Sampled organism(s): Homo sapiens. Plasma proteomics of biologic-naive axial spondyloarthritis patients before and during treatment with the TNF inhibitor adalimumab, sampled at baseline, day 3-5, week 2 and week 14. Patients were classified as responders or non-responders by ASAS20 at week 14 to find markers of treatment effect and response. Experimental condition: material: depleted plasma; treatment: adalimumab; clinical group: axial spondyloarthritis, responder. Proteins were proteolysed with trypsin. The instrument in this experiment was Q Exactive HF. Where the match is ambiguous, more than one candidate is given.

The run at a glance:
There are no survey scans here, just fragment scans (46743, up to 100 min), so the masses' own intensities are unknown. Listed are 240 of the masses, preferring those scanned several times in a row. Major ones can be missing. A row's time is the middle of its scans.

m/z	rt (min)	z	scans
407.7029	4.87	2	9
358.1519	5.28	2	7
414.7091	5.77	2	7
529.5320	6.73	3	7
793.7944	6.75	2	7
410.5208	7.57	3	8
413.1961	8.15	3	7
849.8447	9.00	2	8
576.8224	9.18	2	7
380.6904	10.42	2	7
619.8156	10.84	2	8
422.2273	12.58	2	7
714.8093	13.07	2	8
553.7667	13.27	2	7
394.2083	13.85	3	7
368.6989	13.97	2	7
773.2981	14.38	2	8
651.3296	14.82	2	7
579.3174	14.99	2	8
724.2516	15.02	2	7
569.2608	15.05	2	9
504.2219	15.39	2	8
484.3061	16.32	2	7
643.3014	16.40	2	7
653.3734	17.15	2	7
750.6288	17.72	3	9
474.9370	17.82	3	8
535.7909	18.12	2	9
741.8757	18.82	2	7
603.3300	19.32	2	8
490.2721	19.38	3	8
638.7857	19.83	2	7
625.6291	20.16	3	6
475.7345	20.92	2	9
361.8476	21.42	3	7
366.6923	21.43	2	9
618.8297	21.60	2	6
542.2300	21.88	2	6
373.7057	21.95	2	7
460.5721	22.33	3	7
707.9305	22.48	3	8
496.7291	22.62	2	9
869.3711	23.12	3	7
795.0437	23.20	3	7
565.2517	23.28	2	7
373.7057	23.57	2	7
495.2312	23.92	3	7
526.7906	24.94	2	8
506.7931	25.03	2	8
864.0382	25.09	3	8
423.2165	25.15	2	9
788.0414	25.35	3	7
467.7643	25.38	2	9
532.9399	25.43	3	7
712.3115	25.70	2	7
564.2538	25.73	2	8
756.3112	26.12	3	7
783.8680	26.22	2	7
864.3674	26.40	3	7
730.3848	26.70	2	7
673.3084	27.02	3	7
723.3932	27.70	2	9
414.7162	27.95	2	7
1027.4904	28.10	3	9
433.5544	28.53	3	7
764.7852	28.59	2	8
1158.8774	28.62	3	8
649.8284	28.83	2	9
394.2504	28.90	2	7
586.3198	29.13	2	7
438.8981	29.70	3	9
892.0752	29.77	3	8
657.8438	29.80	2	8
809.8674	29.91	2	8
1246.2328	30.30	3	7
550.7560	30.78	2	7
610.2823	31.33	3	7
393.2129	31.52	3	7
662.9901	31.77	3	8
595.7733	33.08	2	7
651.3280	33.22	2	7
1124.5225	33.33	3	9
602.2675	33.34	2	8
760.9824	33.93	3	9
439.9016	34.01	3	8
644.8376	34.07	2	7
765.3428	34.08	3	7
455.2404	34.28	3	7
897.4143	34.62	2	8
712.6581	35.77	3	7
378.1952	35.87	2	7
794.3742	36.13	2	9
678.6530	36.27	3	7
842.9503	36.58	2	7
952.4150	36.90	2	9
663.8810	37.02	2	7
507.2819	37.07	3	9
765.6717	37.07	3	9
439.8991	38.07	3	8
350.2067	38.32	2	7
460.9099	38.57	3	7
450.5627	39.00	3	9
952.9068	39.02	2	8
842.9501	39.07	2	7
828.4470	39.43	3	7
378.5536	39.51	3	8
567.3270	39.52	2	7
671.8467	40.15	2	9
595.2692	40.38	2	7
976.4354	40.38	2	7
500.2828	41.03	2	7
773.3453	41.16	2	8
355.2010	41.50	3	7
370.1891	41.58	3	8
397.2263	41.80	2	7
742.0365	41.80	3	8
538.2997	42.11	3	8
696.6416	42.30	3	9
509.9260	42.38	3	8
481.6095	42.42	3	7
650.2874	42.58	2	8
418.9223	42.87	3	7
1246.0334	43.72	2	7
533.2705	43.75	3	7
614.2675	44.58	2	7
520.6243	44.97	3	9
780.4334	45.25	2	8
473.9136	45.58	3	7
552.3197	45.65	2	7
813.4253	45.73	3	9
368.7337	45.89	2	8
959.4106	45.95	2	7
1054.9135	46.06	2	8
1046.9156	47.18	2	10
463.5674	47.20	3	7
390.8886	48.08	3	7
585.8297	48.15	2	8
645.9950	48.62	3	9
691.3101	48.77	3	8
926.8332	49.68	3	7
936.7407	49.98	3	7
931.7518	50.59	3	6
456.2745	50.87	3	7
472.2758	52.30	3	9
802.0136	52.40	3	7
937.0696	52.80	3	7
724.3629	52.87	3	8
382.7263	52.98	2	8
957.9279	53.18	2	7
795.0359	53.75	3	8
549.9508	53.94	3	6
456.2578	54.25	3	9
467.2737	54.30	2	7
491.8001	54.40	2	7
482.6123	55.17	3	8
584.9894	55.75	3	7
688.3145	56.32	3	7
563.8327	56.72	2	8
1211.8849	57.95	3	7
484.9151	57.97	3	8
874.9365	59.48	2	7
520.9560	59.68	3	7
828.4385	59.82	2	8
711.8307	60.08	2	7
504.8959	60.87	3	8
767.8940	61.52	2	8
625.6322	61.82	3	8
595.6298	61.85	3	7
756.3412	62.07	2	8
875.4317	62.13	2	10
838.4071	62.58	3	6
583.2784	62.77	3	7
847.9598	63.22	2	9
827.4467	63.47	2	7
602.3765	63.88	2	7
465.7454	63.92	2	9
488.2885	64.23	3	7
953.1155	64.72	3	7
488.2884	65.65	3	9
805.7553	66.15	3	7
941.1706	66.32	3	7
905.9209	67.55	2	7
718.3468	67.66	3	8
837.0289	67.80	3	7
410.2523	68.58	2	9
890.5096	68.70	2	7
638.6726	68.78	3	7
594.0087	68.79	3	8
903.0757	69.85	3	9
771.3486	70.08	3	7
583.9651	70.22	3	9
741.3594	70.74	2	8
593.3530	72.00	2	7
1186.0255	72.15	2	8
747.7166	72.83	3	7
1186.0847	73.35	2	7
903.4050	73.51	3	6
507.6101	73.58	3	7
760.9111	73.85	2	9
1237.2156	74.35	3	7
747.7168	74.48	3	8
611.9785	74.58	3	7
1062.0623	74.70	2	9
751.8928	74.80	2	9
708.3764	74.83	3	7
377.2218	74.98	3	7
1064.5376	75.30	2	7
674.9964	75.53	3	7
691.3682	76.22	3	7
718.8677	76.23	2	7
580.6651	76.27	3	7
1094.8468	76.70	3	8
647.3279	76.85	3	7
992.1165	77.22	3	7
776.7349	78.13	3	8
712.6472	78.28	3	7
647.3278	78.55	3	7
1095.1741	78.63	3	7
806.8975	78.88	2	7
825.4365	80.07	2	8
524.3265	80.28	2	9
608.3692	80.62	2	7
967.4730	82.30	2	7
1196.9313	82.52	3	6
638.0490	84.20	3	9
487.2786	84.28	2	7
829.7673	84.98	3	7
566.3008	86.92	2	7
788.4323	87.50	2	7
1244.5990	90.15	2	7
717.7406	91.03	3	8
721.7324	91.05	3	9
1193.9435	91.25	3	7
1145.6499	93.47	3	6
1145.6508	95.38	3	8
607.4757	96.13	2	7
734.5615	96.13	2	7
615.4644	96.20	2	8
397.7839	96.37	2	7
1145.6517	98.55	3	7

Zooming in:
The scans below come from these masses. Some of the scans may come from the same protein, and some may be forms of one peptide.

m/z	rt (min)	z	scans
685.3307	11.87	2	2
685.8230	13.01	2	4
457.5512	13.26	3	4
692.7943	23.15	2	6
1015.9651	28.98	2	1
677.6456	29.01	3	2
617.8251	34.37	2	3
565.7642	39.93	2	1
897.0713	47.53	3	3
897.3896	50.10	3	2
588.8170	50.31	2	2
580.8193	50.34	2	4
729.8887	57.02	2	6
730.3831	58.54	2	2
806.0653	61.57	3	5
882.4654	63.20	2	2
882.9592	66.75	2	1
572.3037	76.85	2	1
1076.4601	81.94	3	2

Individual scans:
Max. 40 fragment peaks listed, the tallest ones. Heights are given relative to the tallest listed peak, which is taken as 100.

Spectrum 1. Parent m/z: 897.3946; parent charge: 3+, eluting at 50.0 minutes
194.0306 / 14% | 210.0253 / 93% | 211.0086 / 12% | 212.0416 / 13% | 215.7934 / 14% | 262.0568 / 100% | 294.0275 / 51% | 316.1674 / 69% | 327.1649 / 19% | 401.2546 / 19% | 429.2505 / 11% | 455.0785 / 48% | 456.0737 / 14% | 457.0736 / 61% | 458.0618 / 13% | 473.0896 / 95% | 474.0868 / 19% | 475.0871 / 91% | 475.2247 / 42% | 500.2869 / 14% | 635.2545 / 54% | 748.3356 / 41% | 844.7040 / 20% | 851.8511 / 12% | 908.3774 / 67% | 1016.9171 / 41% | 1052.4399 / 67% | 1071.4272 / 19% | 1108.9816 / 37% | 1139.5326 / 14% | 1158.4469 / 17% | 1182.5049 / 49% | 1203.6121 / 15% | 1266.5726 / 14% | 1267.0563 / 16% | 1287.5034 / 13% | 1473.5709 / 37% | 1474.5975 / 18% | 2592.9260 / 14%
Candidate: ASPAFLASQN[Deamidated]TKGEESYC[Carbamidomethyl]IC[Carbamidomethyl]GNER
Est. probability: 0.50
Close rivals: ASPAFLASQ[Deamidated]NTKGEESYC[Carbamidomethyl]IC[Carbamidomethyl]GNER, probability 0.45
Protein: Pregnancy zone protein (PZP, P20742)
Peak assignments under the best match:
mz,ion
316.1674,internal-PAF
327.1649,b4
429.2505,internal-PAFL
475.2247,y4
500.2869,internal-PAFLA
635.2545,y5
748.3356,y6
844.7040,y22+++
851.8511,y14++
908.3774,y7
1016.9171,y17++
1052.4399,y18++
1071.4272,y8
1108.9816,y19++
1158.4469,y9
1182.5049,y20++
1266.5726,y22++
1287.5034,y10
1473.5709,y12

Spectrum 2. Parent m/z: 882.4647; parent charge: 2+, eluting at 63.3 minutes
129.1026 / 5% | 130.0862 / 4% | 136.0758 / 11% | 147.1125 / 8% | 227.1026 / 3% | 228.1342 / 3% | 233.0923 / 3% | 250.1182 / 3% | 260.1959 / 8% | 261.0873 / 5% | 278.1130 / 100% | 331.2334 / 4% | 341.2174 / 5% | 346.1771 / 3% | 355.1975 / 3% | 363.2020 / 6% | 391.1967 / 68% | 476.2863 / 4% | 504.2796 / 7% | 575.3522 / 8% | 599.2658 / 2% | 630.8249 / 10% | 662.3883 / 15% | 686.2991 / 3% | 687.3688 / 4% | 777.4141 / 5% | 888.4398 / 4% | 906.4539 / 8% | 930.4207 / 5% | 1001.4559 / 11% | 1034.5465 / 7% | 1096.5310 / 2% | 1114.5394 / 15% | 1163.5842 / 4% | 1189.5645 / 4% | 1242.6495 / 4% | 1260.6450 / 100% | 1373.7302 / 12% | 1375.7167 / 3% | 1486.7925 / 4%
Candidate: YNILPEKEDSPFALK
Est. probability: 0.99
Protein: Pregnancy zone protein (PZP, P20742)
Peak assignments:
mz,ion
129.1026,y1-H2O
130.0862,y1-NH3
136.0758,imm. Y
147.1125,y1
227.1026,internal-PE
228.1342,internal-NI
250.1182,a2
260.1959,y2
261.0873,b2-NH3
278.1130,b2
331.2334,y3
341.2174,internal-NIL
355.1975,internal-PEK
363.2020,a3
391.1967,b3
476.2863,a4
504.2796,b4
575.3522,y5
599.2658,internal-PEKED
630.8249,y11++
662.3883,y6
686.2991,internal-PEKEDS
687.3688,y12++
777.4141,y7
888.4398,y8-H2O
906.4539,y8
1034.5465,y9
1163.5842,y10
1189.5645,b10
1260.6450,y11
1373.7302,y12

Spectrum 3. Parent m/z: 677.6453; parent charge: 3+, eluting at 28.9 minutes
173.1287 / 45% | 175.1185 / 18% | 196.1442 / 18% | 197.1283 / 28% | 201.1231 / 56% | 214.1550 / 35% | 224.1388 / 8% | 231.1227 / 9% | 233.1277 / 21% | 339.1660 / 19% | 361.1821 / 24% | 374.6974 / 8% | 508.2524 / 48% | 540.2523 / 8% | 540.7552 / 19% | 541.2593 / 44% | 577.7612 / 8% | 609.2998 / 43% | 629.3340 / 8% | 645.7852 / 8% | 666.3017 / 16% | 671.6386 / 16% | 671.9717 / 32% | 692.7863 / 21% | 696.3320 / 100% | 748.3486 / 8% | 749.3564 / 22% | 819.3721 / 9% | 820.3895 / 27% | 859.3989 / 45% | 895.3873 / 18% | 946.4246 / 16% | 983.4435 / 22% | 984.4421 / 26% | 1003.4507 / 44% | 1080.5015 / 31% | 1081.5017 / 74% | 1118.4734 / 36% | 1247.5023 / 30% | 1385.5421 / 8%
Candidate: QLNYKHQ[Deamidated]DGSYSTFGER
Est. probability: 0.95
Protein: Pregnancy zone protein (PZP, P20742)
Peak assignments:
mz,ion
175.1185,y1
214.1550,a2
224.1388,b2-H2O
339.1660,b3-NH3
361.1821,y3
508.2524,y4
577.7612,b10-H2O++
609.2998,y5
629.3340,b5-H2O
671.6386,precursor-H2O+++
671.9717,precursor-NH3+++
692.7863,y12++
696.3320,y6
859.3989,y7
895.3873,y15++
946.4246,y8
1003.4507,y9
1118.4734,y10
1247.5023,y11

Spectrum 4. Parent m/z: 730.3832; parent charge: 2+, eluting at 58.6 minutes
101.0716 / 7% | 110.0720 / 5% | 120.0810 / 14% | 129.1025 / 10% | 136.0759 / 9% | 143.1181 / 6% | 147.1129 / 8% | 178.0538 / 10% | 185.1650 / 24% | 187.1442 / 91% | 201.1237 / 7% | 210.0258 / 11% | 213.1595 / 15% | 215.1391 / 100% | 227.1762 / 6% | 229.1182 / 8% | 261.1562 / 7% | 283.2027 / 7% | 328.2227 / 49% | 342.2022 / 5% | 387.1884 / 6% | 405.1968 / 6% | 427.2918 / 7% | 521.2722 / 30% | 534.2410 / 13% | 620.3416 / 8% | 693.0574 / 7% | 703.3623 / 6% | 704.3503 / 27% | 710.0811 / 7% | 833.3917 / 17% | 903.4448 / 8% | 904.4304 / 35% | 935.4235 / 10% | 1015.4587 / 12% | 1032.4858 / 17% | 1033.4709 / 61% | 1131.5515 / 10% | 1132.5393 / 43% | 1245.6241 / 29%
Candidate: TLLVEAEGIEQ[Deamidated]EK
Est. probability: 0.98
Protein: Pregnancy zone protein (PZP, P20742)
Peak assignments:
mz,ion
129.1025,y1-H2O
147.1129,y1
185.1650,internal-LV-CO
187.1442,a2
201.1237,internal-VE-CO
213.1595,internal-LV
215.1391,b2
227.1762,internal-LL
229.1182,internal-VE
328.2227,b3
342.2022,internal-LVE
387.1884,y3-H2O
405.1968,y3
427.2918,b4
534.2410,y4
704.3503,y6
833.3917,y7
904.4304,y8
1015.4587,y9-H2O
1033.4709,y9
1132.5393,y10
1245.6241,y11

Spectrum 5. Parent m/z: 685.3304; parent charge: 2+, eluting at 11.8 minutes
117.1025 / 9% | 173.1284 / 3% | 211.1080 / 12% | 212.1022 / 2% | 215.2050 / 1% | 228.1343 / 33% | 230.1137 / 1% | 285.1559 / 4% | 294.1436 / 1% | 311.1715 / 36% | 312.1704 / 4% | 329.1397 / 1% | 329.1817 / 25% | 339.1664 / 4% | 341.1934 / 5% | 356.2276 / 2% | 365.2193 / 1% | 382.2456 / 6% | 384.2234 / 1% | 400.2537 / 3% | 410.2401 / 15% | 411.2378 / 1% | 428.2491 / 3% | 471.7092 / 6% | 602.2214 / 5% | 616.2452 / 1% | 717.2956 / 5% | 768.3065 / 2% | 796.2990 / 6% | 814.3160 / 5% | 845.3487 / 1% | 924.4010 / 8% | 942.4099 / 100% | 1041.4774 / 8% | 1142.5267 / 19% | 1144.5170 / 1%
Candidate: VQTVPQTC[Carbamidomethyl]DGHK
Est. probability: 0.99
Protein: Pregnancy zone protein (PZP, P20742)
Peak assignments:
mz,ion
211.1080,b2-NH3
212.1022,internal-QT-H2O
228.1343,b2
230.1137,internal-QT
311.1715,b3-H2O
329.1817,b3
341.1934,y3
400.2537,a4
410.2401,b4-H2O
428.2491,b4
471.7092,y8++
602.2214,internal-PQTC[Carbamidomethyl]D
616.2452,y5
717.2956,y6
845.3487,y7
924.4010,y8-H2O
942.4099,y8
1041.4774,y9
1142.5267,y10

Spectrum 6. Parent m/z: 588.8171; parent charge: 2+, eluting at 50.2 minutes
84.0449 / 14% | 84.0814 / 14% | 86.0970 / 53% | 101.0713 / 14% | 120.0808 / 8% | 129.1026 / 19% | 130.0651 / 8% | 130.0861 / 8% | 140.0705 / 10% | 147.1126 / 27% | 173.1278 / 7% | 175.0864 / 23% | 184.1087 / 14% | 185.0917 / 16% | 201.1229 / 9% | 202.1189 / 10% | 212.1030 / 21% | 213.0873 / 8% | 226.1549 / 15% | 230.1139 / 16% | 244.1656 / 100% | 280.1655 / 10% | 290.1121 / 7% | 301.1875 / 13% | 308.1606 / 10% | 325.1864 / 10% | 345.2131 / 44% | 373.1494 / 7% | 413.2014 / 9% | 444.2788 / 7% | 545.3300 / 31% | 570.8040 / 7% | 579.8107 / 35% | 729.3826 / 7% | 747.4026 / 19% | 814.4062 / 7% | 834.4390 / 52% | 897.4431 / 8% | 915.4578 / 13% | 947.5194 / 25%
Candidate: QTLSW[Oxidation]TVTPK
Est. probability: 0.90
Protein: Pregnancy zone protein (PZP, P20742)
Peak assignments:
mz,ion
84.0449,imm. Q-NH3
84.0814,imm. K-NH3
86.0970,imm. L/I
101.0713,a1
129.1026,y1-H2O
130.0861,y1-NH3
147.1126,y1
173.1278,internal-LS-CO
201.1229,internal-LS
202.1189,a2
212.1030,b2-H2O
213.0873,b2-NH3
226.1549,y2-H2O
230.1139,b2
244.1656,y2
290.1121,internal-SW[Oxidation]
325.1864,b3-H2O
345.2131,y3
413.2014,b4-NH3
444.2788,y4
545.3300,y5
579.8107,precursor-H2O++
747.4026,y6
814.4062,b7-H2O
834.4390,y7
915.4578,b8-H2O
947.5194,y8

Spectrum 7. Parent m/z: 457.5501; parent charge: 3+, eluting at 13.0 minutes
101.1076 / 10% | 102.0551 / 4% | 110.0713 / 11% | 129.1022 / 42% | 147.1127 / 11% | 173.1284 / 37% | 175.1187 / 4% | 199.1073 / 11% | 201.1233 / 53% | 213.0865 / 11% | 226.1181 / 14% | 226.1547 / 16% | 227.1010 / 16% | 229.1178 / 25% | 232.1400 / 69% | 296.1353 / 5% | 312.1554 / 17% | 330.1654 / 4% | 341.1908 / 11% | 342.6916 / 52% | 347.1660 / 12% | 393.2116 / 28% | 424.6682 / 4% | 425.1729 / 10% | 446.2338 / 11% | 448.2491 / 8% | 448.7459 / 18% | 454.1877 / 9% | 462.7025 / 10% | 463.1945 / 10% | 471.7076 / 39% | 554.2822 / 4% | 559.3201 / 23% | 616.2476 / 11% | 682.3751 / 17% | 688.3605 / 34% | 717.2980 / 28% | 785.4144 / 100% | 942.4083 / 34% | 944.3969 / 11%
Relative to scan 5, this peptide measures about 0.98 Da heavier. Recurring here: that scan's y3, y5, y6, y8 and y8++. Shifted by that mass: that scan's b2 to 229.1178, b3 to 330.1654.
Candidate: VQ[Deamidated]TVPQTC[Carbamidomethyl]DGHK
Est. probability: 0.98
Protein: Pregnancy zone protein (PZP, P20742)
Peak assignments:
mz,ion
101.1076,imm. K
110.0713,imm. H
129.1022,y1-H2O
147.1127,y1
201.1233,a2
229.1178,b2
312.1554,b3-H2O
330.1654,b3
341.1908,y3
462.7025,y8-H2O++
463.1945,y8-NH3++
471.7076,y8++
616.2476,y5
717.2980,y6
942.4083,y8

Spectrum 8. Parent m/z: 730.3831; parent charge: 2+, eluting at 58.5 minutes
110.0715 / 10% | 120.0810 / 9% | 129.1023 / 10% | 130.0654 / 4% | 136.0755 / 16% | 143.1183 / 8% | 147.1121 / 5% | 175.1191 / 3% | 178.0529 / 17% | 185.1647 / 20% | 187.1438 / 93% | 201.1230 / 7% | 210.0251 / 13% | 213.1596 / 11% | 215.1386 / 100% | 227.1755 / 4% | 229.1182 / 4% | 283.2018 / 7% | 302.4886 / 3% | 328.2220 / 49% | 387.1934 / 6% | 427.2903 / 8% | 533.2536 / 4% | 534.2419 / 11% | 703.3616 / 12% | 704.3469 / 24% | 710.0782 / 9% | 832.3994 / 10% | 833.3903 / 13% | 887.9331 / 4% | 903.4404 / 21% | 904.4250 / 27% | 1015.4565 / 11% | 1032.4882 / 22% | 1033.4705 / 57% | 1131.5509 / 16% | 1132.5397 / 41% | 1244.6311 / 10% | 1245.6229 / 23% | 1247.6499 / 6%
Same precursor as scan 4 and at about the same time. Recurring here: that scan's y1, y4, y6, y7, y8, y9, y10 and y11.
Candidate: TLLVEAEGIEQ[Deamidated]EK
Est. probability: 0.95
Protein: Pregnancy zone protein (PZP, P20742)
Peak assignments:
mz,ion
129.1023,y1-H2O
147.1121,y1
185.1647,internal-LV-CO
187.1438,a2
201.1230,internal-VE-CO
213.1596,internal-LV
215.1386,b2
227.1755,internal-LL
229.1182,internal-VE
328.2220,b3
427.2903,b4
534.2419,y4
704.3469,y6
833.3903,y7
904.4250,y8
1015.4565,y9-H2O
1033.4705,y9
1132.5397,y10
1245.6229,y11

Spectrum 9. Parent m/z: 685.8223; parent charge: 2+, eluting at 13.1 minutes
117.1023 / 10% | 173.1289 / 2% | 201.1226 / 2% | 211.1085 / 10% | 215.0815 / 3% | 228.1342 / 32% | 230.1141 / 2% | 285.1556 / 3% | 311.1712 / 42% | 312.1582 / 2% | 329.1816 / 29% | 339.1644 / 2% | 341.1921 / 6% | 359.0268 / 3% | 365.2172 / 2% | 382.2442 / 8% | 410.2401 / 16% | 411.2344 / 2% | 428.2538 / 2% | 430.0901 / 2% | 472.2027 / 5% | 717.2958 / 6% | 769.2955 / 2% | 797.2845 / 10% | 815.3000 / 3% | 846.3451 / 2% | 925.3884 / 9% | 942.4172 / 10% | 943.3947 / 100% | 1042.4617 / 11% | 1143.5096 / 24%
Relative to scan 5, the neutral mass is about 0.98 Da heavier. The peaks in common include that scan's b2, b3, b4, y3 and y6. Shifted by that mass, divided by the ion's charge: that scan's y7 to 846.3451, y8 to 943.3947, y8++ to 472.2027, y9 to 1042.4617, y10 to 1143.5096.
Candidate: VQTVPQ[Deamidated]TC[Carbamidomethyl]DGHK
Est. probability: 0.99
Protein: Pregnancy zone protein (PZP, P20742)
Peak assignments:
mz,ion
173.1289,internal-TV-CO
201.1226,internal-TV
211.1085,b2-NH3
228.1342,b2
230.1141,internal-QT
311.1712,b3-H2O
312.1582,b3-NH3
329.1816,b3
341.1921,y3
410.2401,b4-H2O
428.2538,b4
472.2027,y8++
717.2958,y6
846.3451,y7
925.3884,y8-H2O
943.3947,y8
1042.4617,y9
1143.5096,y10

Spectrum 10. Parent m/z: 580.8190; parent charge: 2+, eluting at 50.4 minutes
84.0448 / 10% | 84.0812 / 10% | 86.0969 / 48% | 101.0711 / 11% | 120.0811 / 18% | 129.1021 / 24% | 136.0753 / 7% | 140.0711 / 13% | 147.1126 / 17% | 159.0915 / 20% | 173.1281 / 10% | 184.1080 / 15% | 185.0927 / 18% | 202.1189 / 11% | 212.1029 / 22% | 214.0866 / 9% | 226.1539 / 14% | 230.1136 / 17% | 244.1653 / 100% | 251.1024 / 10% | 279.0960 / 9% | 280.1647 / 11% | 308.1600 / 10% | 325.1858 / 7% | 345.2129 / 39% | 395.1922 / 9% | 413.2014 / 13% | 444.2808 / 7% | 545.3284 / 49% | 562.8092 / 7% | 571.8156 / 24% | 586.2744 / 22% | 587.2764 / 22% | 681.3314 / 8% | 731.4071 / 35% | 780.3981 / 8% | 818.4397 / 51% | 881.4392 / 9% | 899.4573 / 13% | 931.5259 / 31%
Compared with scan 6, the neutral mass is about 16.00 Da lighter. Recurring here: that scan's b2, y1, y2, y3, y4 and y5. Moved by the same mass: that scan's y6 to 731.4071, y7 to 818.4397, y8 to 931.5259.
Candidate: QTLSWTVTPK
Est. probability: 0.99
Protein: Pregnancy zone protein (PZP, P20742)
Peak assignments:
mz,ion
84.0448,imm. Q-NH3
84.0812,imm. K-NH3
86.0969,imm. L/I
101.0711,a1
129.1021,y1-H2O
147.1126,y1
159.0915,imm. W
202.1189,a2
212.1029,b2-H2O
226.1539,y2-H2O
230.1136,b2
244.1653,y2
325.1858,b3-H2O
345.2129,y3
413.2014,b4-NH3
444.2808,y4
545.3284,y5
571.8156,precursor-H2O++
731.4071,y6
818.4397,y7
899.4573,b8-H2O
931.5259,y8

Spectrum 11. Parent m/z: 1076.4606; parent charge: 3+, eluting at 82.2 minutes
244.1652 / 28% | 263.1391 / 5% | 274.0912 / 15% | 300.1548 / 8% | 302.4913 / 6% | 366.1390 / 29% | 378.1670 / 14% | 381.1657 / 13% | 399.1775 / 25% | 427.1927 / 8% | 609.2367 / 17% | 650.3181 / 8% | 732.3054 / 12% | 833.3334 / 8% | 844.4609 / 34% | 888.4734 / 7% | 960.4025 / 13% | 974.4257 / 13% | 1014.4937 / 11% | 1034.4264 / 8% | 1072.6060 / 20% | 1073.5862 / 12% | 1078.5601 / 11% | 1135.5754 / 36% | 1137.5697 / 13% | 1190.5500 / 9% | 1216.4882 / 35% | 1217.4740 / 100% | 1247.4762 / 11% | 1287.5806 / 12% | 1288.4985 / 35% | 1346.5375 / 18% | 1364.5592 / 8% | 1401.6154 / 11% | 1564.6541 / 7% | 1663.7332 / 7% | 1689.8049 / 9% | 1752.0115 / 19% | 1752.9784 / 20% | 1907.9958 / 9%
Candidate: VYDYYETDESVVAEYIAPC[Carbamidomethyl]STDTEHGN[Deamidated]V
Est. probability: 0.85
Close rivals: something unlisted, probability 0.15
Protein: Pregnancy zone protein (PZP, P20742)
Peak assignments:
mz,ion
263.1391,b2
300.1548,internal-VAE
378.1670,b3
427.1927,y4
609.2367,y11++
833.3334,b6
960.4025,y9
1217.4740,y11
1247.4762,b10-H2O
1288.4985,y12
1346.5375,b11-H2O
1364.5592,b11
1401.6154,y13
1564.6541,y14
1663.7332,b14

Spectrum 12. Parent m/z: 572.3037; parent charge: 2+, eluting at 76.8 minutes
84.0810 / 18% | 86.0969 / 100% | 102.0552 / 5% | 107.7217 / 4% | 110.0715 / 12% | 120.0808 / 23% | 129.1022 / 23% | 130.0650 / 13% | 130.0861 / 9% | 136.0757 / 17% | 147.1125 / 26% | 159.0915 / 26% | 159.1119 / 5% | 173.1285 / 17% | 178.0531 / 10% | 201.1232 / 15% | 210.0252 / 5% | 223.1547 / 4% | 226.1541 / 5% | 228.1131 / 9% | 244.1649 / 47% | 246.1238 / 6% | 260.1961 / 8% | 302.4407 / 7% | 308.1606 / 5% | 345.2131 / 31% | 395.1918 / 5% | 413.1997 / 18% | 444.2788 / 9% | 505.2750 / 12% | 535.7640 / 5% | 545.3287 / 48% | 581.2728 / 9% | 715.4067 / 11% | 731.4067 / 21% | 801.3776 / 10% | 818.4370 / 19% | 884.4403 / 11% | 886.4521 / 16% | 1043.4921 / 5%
Against scan 10, the neutral mass is about 17.03 Da lighter. Shared peaks include that scan's y1, y2, y3, y4, y5, y6 and y7.
Candidate: [Gln->pyro-Glu]-QTLSWTVTPK
Est. probability: 0.99
Protein: Pregnancy zone protein (PZP, P20742)
Peak assignments:
mz,ion
84.0810,imm. K-NH3
86.0969,imm. L/I
129.1022,y1-H2O
130.0861,y1-NH3
147.1125,y1
159.0915,imm. W
173.1285,internal-LS-CO
201.1232,internal-LS
226.1541,y2-H2O
244.1649,y2
308.1606,b3-H2O
345.2131,y3
395.1918,b4-H2O
413.1997,b4
444.2788,y4
545.3287,y5
581.2728,b5-H2O
731.4067,y6
818.4370,y7

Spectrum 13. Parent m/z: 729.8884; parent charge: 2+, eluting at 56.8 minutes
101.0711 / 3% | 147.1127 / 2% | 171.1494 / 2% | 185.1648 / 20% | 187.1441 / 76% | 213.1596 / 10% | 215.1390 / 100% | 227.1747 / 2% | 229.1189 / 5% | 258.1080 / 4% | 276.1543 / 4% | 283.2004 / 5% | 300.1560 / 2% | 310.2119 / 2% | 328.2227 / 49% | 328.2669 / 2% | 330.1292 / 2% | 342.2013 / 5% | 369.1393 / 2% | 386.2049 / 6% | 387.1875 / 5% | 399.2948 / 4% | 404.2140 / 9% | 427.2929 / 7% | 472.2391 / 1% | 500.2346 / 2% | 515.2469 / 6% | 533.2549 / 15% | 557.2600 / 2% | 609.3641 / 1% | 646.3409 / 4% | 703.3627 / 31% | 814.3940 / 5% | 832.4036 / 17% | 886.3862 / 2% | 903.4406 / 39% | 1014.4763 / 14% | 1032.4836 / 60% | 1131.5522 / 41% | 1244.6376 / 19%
Against scan 8, this peptide measures about 0.99 Da lighter. The peaks in common include that scan's b2, b3, b4 and y1. Shifted by that mass: that scan's y4 to 533.2549, y6 to 703.3627, y7 to 832.4036, y8 to 903.4406, y9 to 1032.4836.
Candidate: TLLVEAEGIEQEK
Est. probability: 0.99
Protein: Pregnancy zone protein (PZP, P20742)
Peak assignments:
mz,ion
101.0711,imm. Q
147.1127,y1
185.1648,internal-LV-CO
187.1441,a2
213.1596,internal-LV
215.1390,b2
227.1747,internal-LL
229.1189,internal-VE
258.1080,internal-EQ
276.1543,y2
300.1560,internal-VEA
310.2119,b3-H2O
328.2227,b3
330.1292,internal-EAE
342.2013,internal-LVE
386.2049,y3-H2O
387.1875,y3-NH3
399.2948,a4
404.2140,y3
427.2929,b4
500.2346,internal-IEQE
515.2469,y4-H2O
533.2549,y4
609.3641,b6-H2O
646.3409,y5
703.3627,y6
814.3940,y7-H2O
832.4036,y7
903.4406,y8
1014.4763,y9-H2O
1032.4836,y9
1131.5522,y10
1244.6376,y11

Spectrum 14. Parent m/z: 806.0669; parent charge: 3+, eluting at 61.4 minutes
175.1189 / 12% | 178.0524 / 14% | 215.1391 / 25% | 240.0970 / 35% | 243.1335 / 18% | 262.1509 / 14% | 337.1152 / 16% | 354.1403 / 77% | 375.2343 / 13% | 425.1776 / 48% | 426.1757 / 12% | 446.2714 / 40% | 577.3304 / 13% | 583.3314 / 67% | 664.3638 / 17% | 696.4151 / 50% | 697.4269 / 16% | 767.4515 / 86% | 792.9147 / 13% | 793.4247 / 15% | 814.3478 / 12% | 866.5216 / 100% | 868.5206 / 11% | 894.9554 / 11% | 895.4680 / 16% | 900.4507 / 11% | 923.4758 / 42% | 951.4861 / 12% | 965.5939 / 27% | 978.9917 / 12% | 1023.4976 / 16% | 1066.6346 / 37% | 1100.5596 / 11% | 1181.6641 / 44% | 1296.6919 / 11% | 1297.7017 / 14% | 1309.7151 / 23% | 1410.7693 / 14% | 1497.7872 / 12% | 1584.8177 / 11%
Candidate: Q[Deamidated]QNAQGGFSSTQDTVVALHALSR
Est. probability: 0.65
Close rivals: QQNAQ[Deamidated]GGFSSTQDTVVALHALSR, probability 0.15; QQN[Deamidated]AQGGFSSTQDTVVALHALSR, probability 0.10; QQ[Deamidated]NAQGGFSSTQDTVVALHALSR, probability 0.05
Protein: Pregnancy zone protein (PZP, P20742)
Peak assignments under the best match:
mz,ion
175.1189,y1
240.0970,b2-H2O
262.1509,y2
354.1403,b3-H2O
375.2343,y3
425.1776,b4-H2O
446.2714,y4
583.3314,y5
696.4151,y6
767.4515,y7
792.9147,y15++
814.3478,b8-H2O
866.5216,y8
923.4758,y18++
965.5939,y9
978.9917,y19-NH3++
1066.6346,y10
1181.6641,y11
1309.7151,y12
1410.7693,y13

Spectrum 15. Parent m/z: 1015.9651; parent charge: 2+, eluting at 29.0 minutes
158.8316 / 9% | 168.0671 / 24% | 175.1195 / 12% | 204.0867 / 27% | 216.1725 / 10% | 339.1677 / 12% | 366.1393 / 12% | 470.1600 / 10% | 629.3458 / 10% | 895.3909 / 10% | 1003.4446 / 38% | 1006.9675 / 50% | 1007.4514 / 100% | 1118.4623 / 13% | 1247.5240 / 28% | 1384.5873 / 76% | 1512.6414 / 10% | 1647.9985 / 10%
The same neutral mass as scan 3, in a different charge state and at about the same time. The peaks in common include scan 3's y1, y9, y10, y11 and y15++.
Candidate: QLNYKHQ[Deamidated]DGSYSTFGER
Est. probability: 0.90
Protein: Pregnancy zone protein (PZP, P20742)
Peak assignments:
mz,ion
175.1195,y1
339.1677,b3-NH3
629.3458,b5-H2O
895.3909,y15++
1003.4446,y9
1006.9675,precursor-H2O++
1007.4514,precursor-NH3++
1118.4623,y10
1247.5240,y11
1384.5873,y12
1512.6414,y13

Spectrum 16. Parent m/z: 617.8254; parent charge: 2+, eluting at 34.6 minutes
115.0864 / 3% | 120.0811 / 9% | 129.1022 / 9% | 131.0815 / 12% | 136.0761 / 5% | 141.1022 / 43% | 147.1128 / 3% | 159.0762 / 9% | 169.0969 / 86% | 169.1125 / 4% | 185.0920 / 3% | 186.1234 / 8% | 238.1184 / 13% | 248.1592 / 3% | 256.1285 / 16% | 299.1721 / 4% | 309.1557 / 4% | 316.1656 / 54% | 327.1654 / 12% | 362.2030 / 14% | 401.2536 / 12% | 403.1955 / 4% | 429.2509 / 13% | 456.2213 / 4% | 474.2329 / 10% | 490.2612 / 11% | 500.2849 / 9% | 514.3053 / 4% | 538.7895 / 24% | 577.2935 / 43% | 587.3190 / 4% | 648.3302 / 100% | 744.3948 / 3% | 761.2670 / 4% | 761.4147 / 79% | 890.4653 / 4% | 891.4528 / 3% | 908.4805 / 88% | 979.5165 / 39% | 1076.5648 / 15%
Candidate: ASPAFLASQNTK
Est. probability: 0.99
Protein: Pregnancy zone protein (PZP, P20742)
Peak assignments:
mz,ion
120.0811,imm. F
129.1022,y1-H2O
131.0815,a2
141.1022,internal-PA-CO
147.1128,y1
159.0762,b2
169.0969,internal-PA
185.0920,internal-SP
238.1184,b3-H2O
248.1592,y2
256.1285,b3
299.1721,a4
309.1557,b4-H2O
316.1656,internal-PAF
327.1654,b4
362.2030,y3
403.1955,internal-SPAF
429.2509,internal-PAFL
456.2213,b5-H2O
474.2329,b5
490.2612,y4
500.2849,internal-PAFLA
538.7895,y10++
577.2935,y5
587.3190,b6
648.3302,y6
744.3948,y7-NH3
761.4147,y7
890.4653,y8-H2O
891.4528,y8-NH3
908.4805,y8
979.5165,y9
1076.5648,y10

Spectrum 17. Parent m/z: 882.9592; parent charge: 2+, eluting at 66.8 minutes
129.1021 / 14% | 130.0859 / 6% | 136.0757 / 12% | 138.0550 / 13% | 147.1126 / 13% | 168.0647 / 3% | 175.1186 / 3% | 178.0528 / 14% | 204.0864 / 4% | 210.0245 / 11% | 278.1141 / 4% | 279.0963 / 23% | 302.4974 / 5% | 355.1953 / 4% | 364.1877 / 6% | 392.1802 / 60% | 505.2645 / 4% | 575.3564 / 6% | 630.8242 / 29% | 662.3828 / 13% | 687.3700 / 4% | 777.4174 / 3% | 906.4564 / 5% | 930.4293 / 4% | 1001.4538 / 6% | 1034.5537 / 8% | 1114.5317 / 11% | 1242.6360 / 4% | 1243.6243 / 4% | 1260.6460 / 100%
Compared with scan 2, the neutral mass is about 0.99 Da heavier. Shared peaks include scan 2's y5, y6, y7, y8, y9, y11, y11++ and y12++. Shifted by that mass: scan 2's b2 to 279.0963, b3 to 392.1802, b4 to 505.2645.
Candidate: YN[Deamidated]ILPEKEDSPFALK
Est. probability: 0.95
Protein: Pregnancy zone protein (PZP, P20742)
Peak assignments:
mz,ion
129.1021,y1-H2O
130.0859,y1-NH3
136.0757,imm. Y
147.1126,y1
279.0963,b2
355.1953,internal-PEK
364.1877,a3
392.1802,b3
505.2645,b4
575.3564,y5
630.8242,y11++
662.3828,y6
687.3700,y12++
777.4174,y7
906.4564,y8
1034.5537,y9
1242.6360,y11-H2O
1243.6243,y11-NH3
1260.6460,y11

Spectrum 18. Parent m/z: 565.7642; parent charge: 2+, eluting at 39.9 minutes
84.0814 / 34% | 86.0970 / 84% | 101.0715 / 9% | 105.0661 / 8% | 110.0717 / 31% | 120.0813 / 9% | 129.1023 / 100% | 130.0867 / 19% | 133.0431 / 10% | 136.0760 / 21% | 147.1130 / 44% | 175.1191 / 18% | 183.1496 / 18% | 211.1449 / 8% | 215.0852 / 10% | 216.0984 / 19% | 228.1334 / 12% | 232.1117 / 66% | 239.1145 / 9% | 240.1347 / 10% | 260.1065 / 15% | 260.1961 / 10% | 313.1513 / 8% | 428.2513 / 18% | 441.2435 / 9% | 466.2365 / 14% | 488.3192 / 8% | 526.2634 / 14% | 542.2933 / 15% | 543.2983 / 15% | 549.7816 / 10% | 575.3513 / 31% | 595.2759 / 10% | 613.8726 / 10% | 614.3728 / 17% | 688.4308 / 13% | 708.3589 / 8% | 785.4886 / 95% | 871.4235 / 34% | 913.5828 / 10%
Candidate: C[Carbamidomethyl]VYLQ[Deamidated]TSMK
Est. probability: 0.99
Protein: Pregnancy zone protein (PZP, P20742)
Peak assignments:
mz,ion
84.0814,imm. K-NH3
86.0970,imm. L/I
129.1023,y1-H2O
130.0867,y1-NH3
133.0431,a1
136.0760,imm. Y
147.1130,y1
232.1117,a2
260.1065,b2
466.2365,y4
595.2759,y5
708.3589,y6
871.4235,y7

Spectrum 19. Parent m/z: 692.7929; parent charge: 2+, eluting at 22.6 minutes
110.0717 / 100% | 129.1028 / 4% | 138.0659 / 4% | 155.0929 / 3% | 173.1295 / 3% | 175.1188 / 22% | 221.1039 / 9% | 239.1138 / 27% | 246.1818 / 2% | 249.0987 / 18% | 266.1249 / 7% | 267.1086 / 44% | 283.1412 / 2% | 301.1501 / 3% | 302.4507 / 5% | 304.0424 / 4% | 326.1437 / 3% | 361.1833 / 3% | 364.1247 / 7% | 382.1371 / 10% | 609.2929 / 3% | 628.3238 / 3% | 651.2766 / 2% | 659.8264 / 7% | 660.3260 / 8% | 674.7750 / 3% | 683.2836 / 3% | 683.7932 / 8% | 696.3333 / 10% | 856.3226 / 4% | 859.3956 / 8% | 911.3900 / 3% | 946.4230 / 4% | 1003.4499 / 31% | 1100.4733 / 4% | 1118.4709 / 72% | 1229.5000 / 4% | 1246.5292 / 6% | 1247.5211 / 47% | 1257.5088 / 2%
Compared with scan 3, the neutral mass is about 646.34 Da lighter. Shared peaks include scan 3's y3, y5, y6, y7, y8, y9, y10 and y11.
Candidate: HQ[Deamidated]DGSYSTFGER
Est. probability: 0.99
Protein: Pregnancy zone protein (PZP, P20742)
Peak assignments:
mz,ion
110.0717,imm. H
175.1188,y1
239.1138,a2
249.0987,b2-H2O
267.1086,b2
361.1833,y3
364.1247,b3-H2O
382.1371,b3
609.2929,y5
683.7932,precursor-H2O++
696.3333,y6
859.3956,y7
946.4230,y8
1003.4499,y9
1100.4733,y10-H2O
1118.4709,y10
1229.5000,y11-H2O
1247.5211,y11

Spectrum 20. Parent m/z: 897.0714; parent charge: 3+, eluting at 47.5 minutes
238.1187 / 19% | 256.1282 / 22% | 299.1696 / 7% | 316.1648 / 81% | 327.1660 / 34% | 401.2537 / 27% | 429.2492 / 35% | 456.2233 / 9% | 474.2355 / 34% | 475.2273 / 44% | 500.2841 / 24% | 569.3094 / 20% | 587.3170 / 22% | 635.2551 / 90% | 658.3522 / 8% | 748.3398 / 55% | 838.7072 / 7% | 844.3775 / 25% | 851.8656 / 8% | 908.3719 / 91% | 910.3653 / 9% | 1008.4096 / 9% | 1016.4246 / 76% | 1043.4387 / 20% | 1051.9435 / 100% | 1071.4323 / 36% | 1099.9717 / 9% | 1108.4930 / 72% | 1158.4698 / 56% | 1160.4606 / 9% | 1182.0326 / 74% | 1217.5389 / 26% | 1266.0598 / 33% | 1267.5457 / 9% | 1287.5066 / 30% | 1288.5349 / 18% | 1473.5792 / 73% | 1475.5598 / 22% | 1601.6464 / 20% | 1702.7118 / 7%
Relative to scan 16, this peptide measures about 1454.56 Da heavier. The peaks in common include that scan's b3, b4, b5 and b6. Moved by the same mass, divided by the ion's charge: that scan's y1 to 1601.6464 (y13 here), y2 to 1702.7118 (y14 here), y10++ to 1266.0598 (y22++ here).
Candidate: ASPAFLASQNTKGEESYC[Carbamidomethyl]IC[Carbamidomethyl]GNER
Est. probability: 0.99
Protein: Pregnancy zone protein (PZP, P20742)
Peak assignments:
mz,ion
238.1187,y4++
256.1282,b3
299.1696,a4
316.1648,internal-PAF
327.1660,b4
429.2492,internal-PAFL
456.2233,b5-H2O
474.2355,b5
475.2273,y4
500.2841,internal-PAFLA
569.3094,b6-H2O
587.3170,b6
635.2551,y5
658.3522,b7
748.3398,y6
844.3775,y22+++
851.8656,y14++
908.3719,y7
1016.4246,y17++
1043.4387,y18-NH3++
1051.9435,y18++
1071.4323,y8
1099.9717,y19-NH3++
1108.4930,y19++
1158.4698,y9
1182.0326,y20++
1217.5389,y21++
1266.0598,y22++
1287.5066,y10
1473.5792,y12
1601.6464,y13
1702.7118,y14

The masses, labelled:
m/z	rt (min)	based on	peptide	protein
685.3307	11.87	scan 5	VQTVPQTC[Carbamidomethyl]DGHK	PZP
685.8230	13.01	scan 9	VQTVPQ[Deamidated]TC[Carbamidomethyl]DGHK	PZP
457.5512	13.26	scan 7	VQ[Deamidated]TVPQTC[Carbamidomethyl]DGHK	PZP
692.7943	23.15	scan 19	HQ[Deamidated]DGSYSTFGER	PZP
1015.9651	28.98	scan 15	QLNYKHQ[Deamidated]DGSYSTFGER	PZP
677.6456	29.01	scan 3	QLNYKHQ[Deamidated]DGSYSTFGER	PZP
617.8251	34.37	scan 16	ASPAFLASQNTK	PZP
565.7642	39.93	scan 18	C[Carbamidomethyl]VYLQ[Deamidated]TSMK	PZP
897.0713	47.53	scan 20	ASPAFLASQNTKGEESYC[Carbamidomethyl]IC[Carbamidomethyl]GNER	PZP
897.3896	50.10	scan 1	ASPAFLASQN[Deamidated]TKGEESYC[Carbamidomethyl]IC[Carbamidomethyl]GNER (site uncertain)	PZP
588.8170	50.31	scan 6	QTLSW[Oxidation]TVTPK	PZP
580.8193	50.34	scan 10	QTLSWTVTPK	PZP
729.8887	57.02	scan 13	TLLVEAEGIEQEK	PZP
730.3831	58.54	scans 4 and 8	TLLVEAEGIEQ[Deamidated]EK	PZP
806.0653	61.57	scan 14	Q[Deamidated]QNAQGGFSSTQDTVVALHALSR (site uncertain)	PZP
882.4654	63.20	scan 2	YNILPEKEDSPFALK	PZP
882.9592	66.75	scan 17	YN[Deamidated]ILPEKEDSPFALK	PZP
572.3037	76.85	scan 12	[Gln->pyro-Glu]-QTLSWTVTPK	PZP
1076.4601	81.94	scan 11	VYDYYETDESVVAEYIAPC[Carbamidomethyl]STDTEHGN[Deamidated]V	PZP

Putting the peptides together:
- Scans 1, 2, 3, 4, 5, 6, 7, 8, 9, 10, 11, 12, 13, 14, 15, 16, 17, 18, 19 and 20: 11 peptides of Pregnancy zone protein (PZP, P20742). These scans cover residues 836-869, 908-920, 1021-1037, 1247-1269, 1327-1362 and 1455-1482 of its 1482 residues.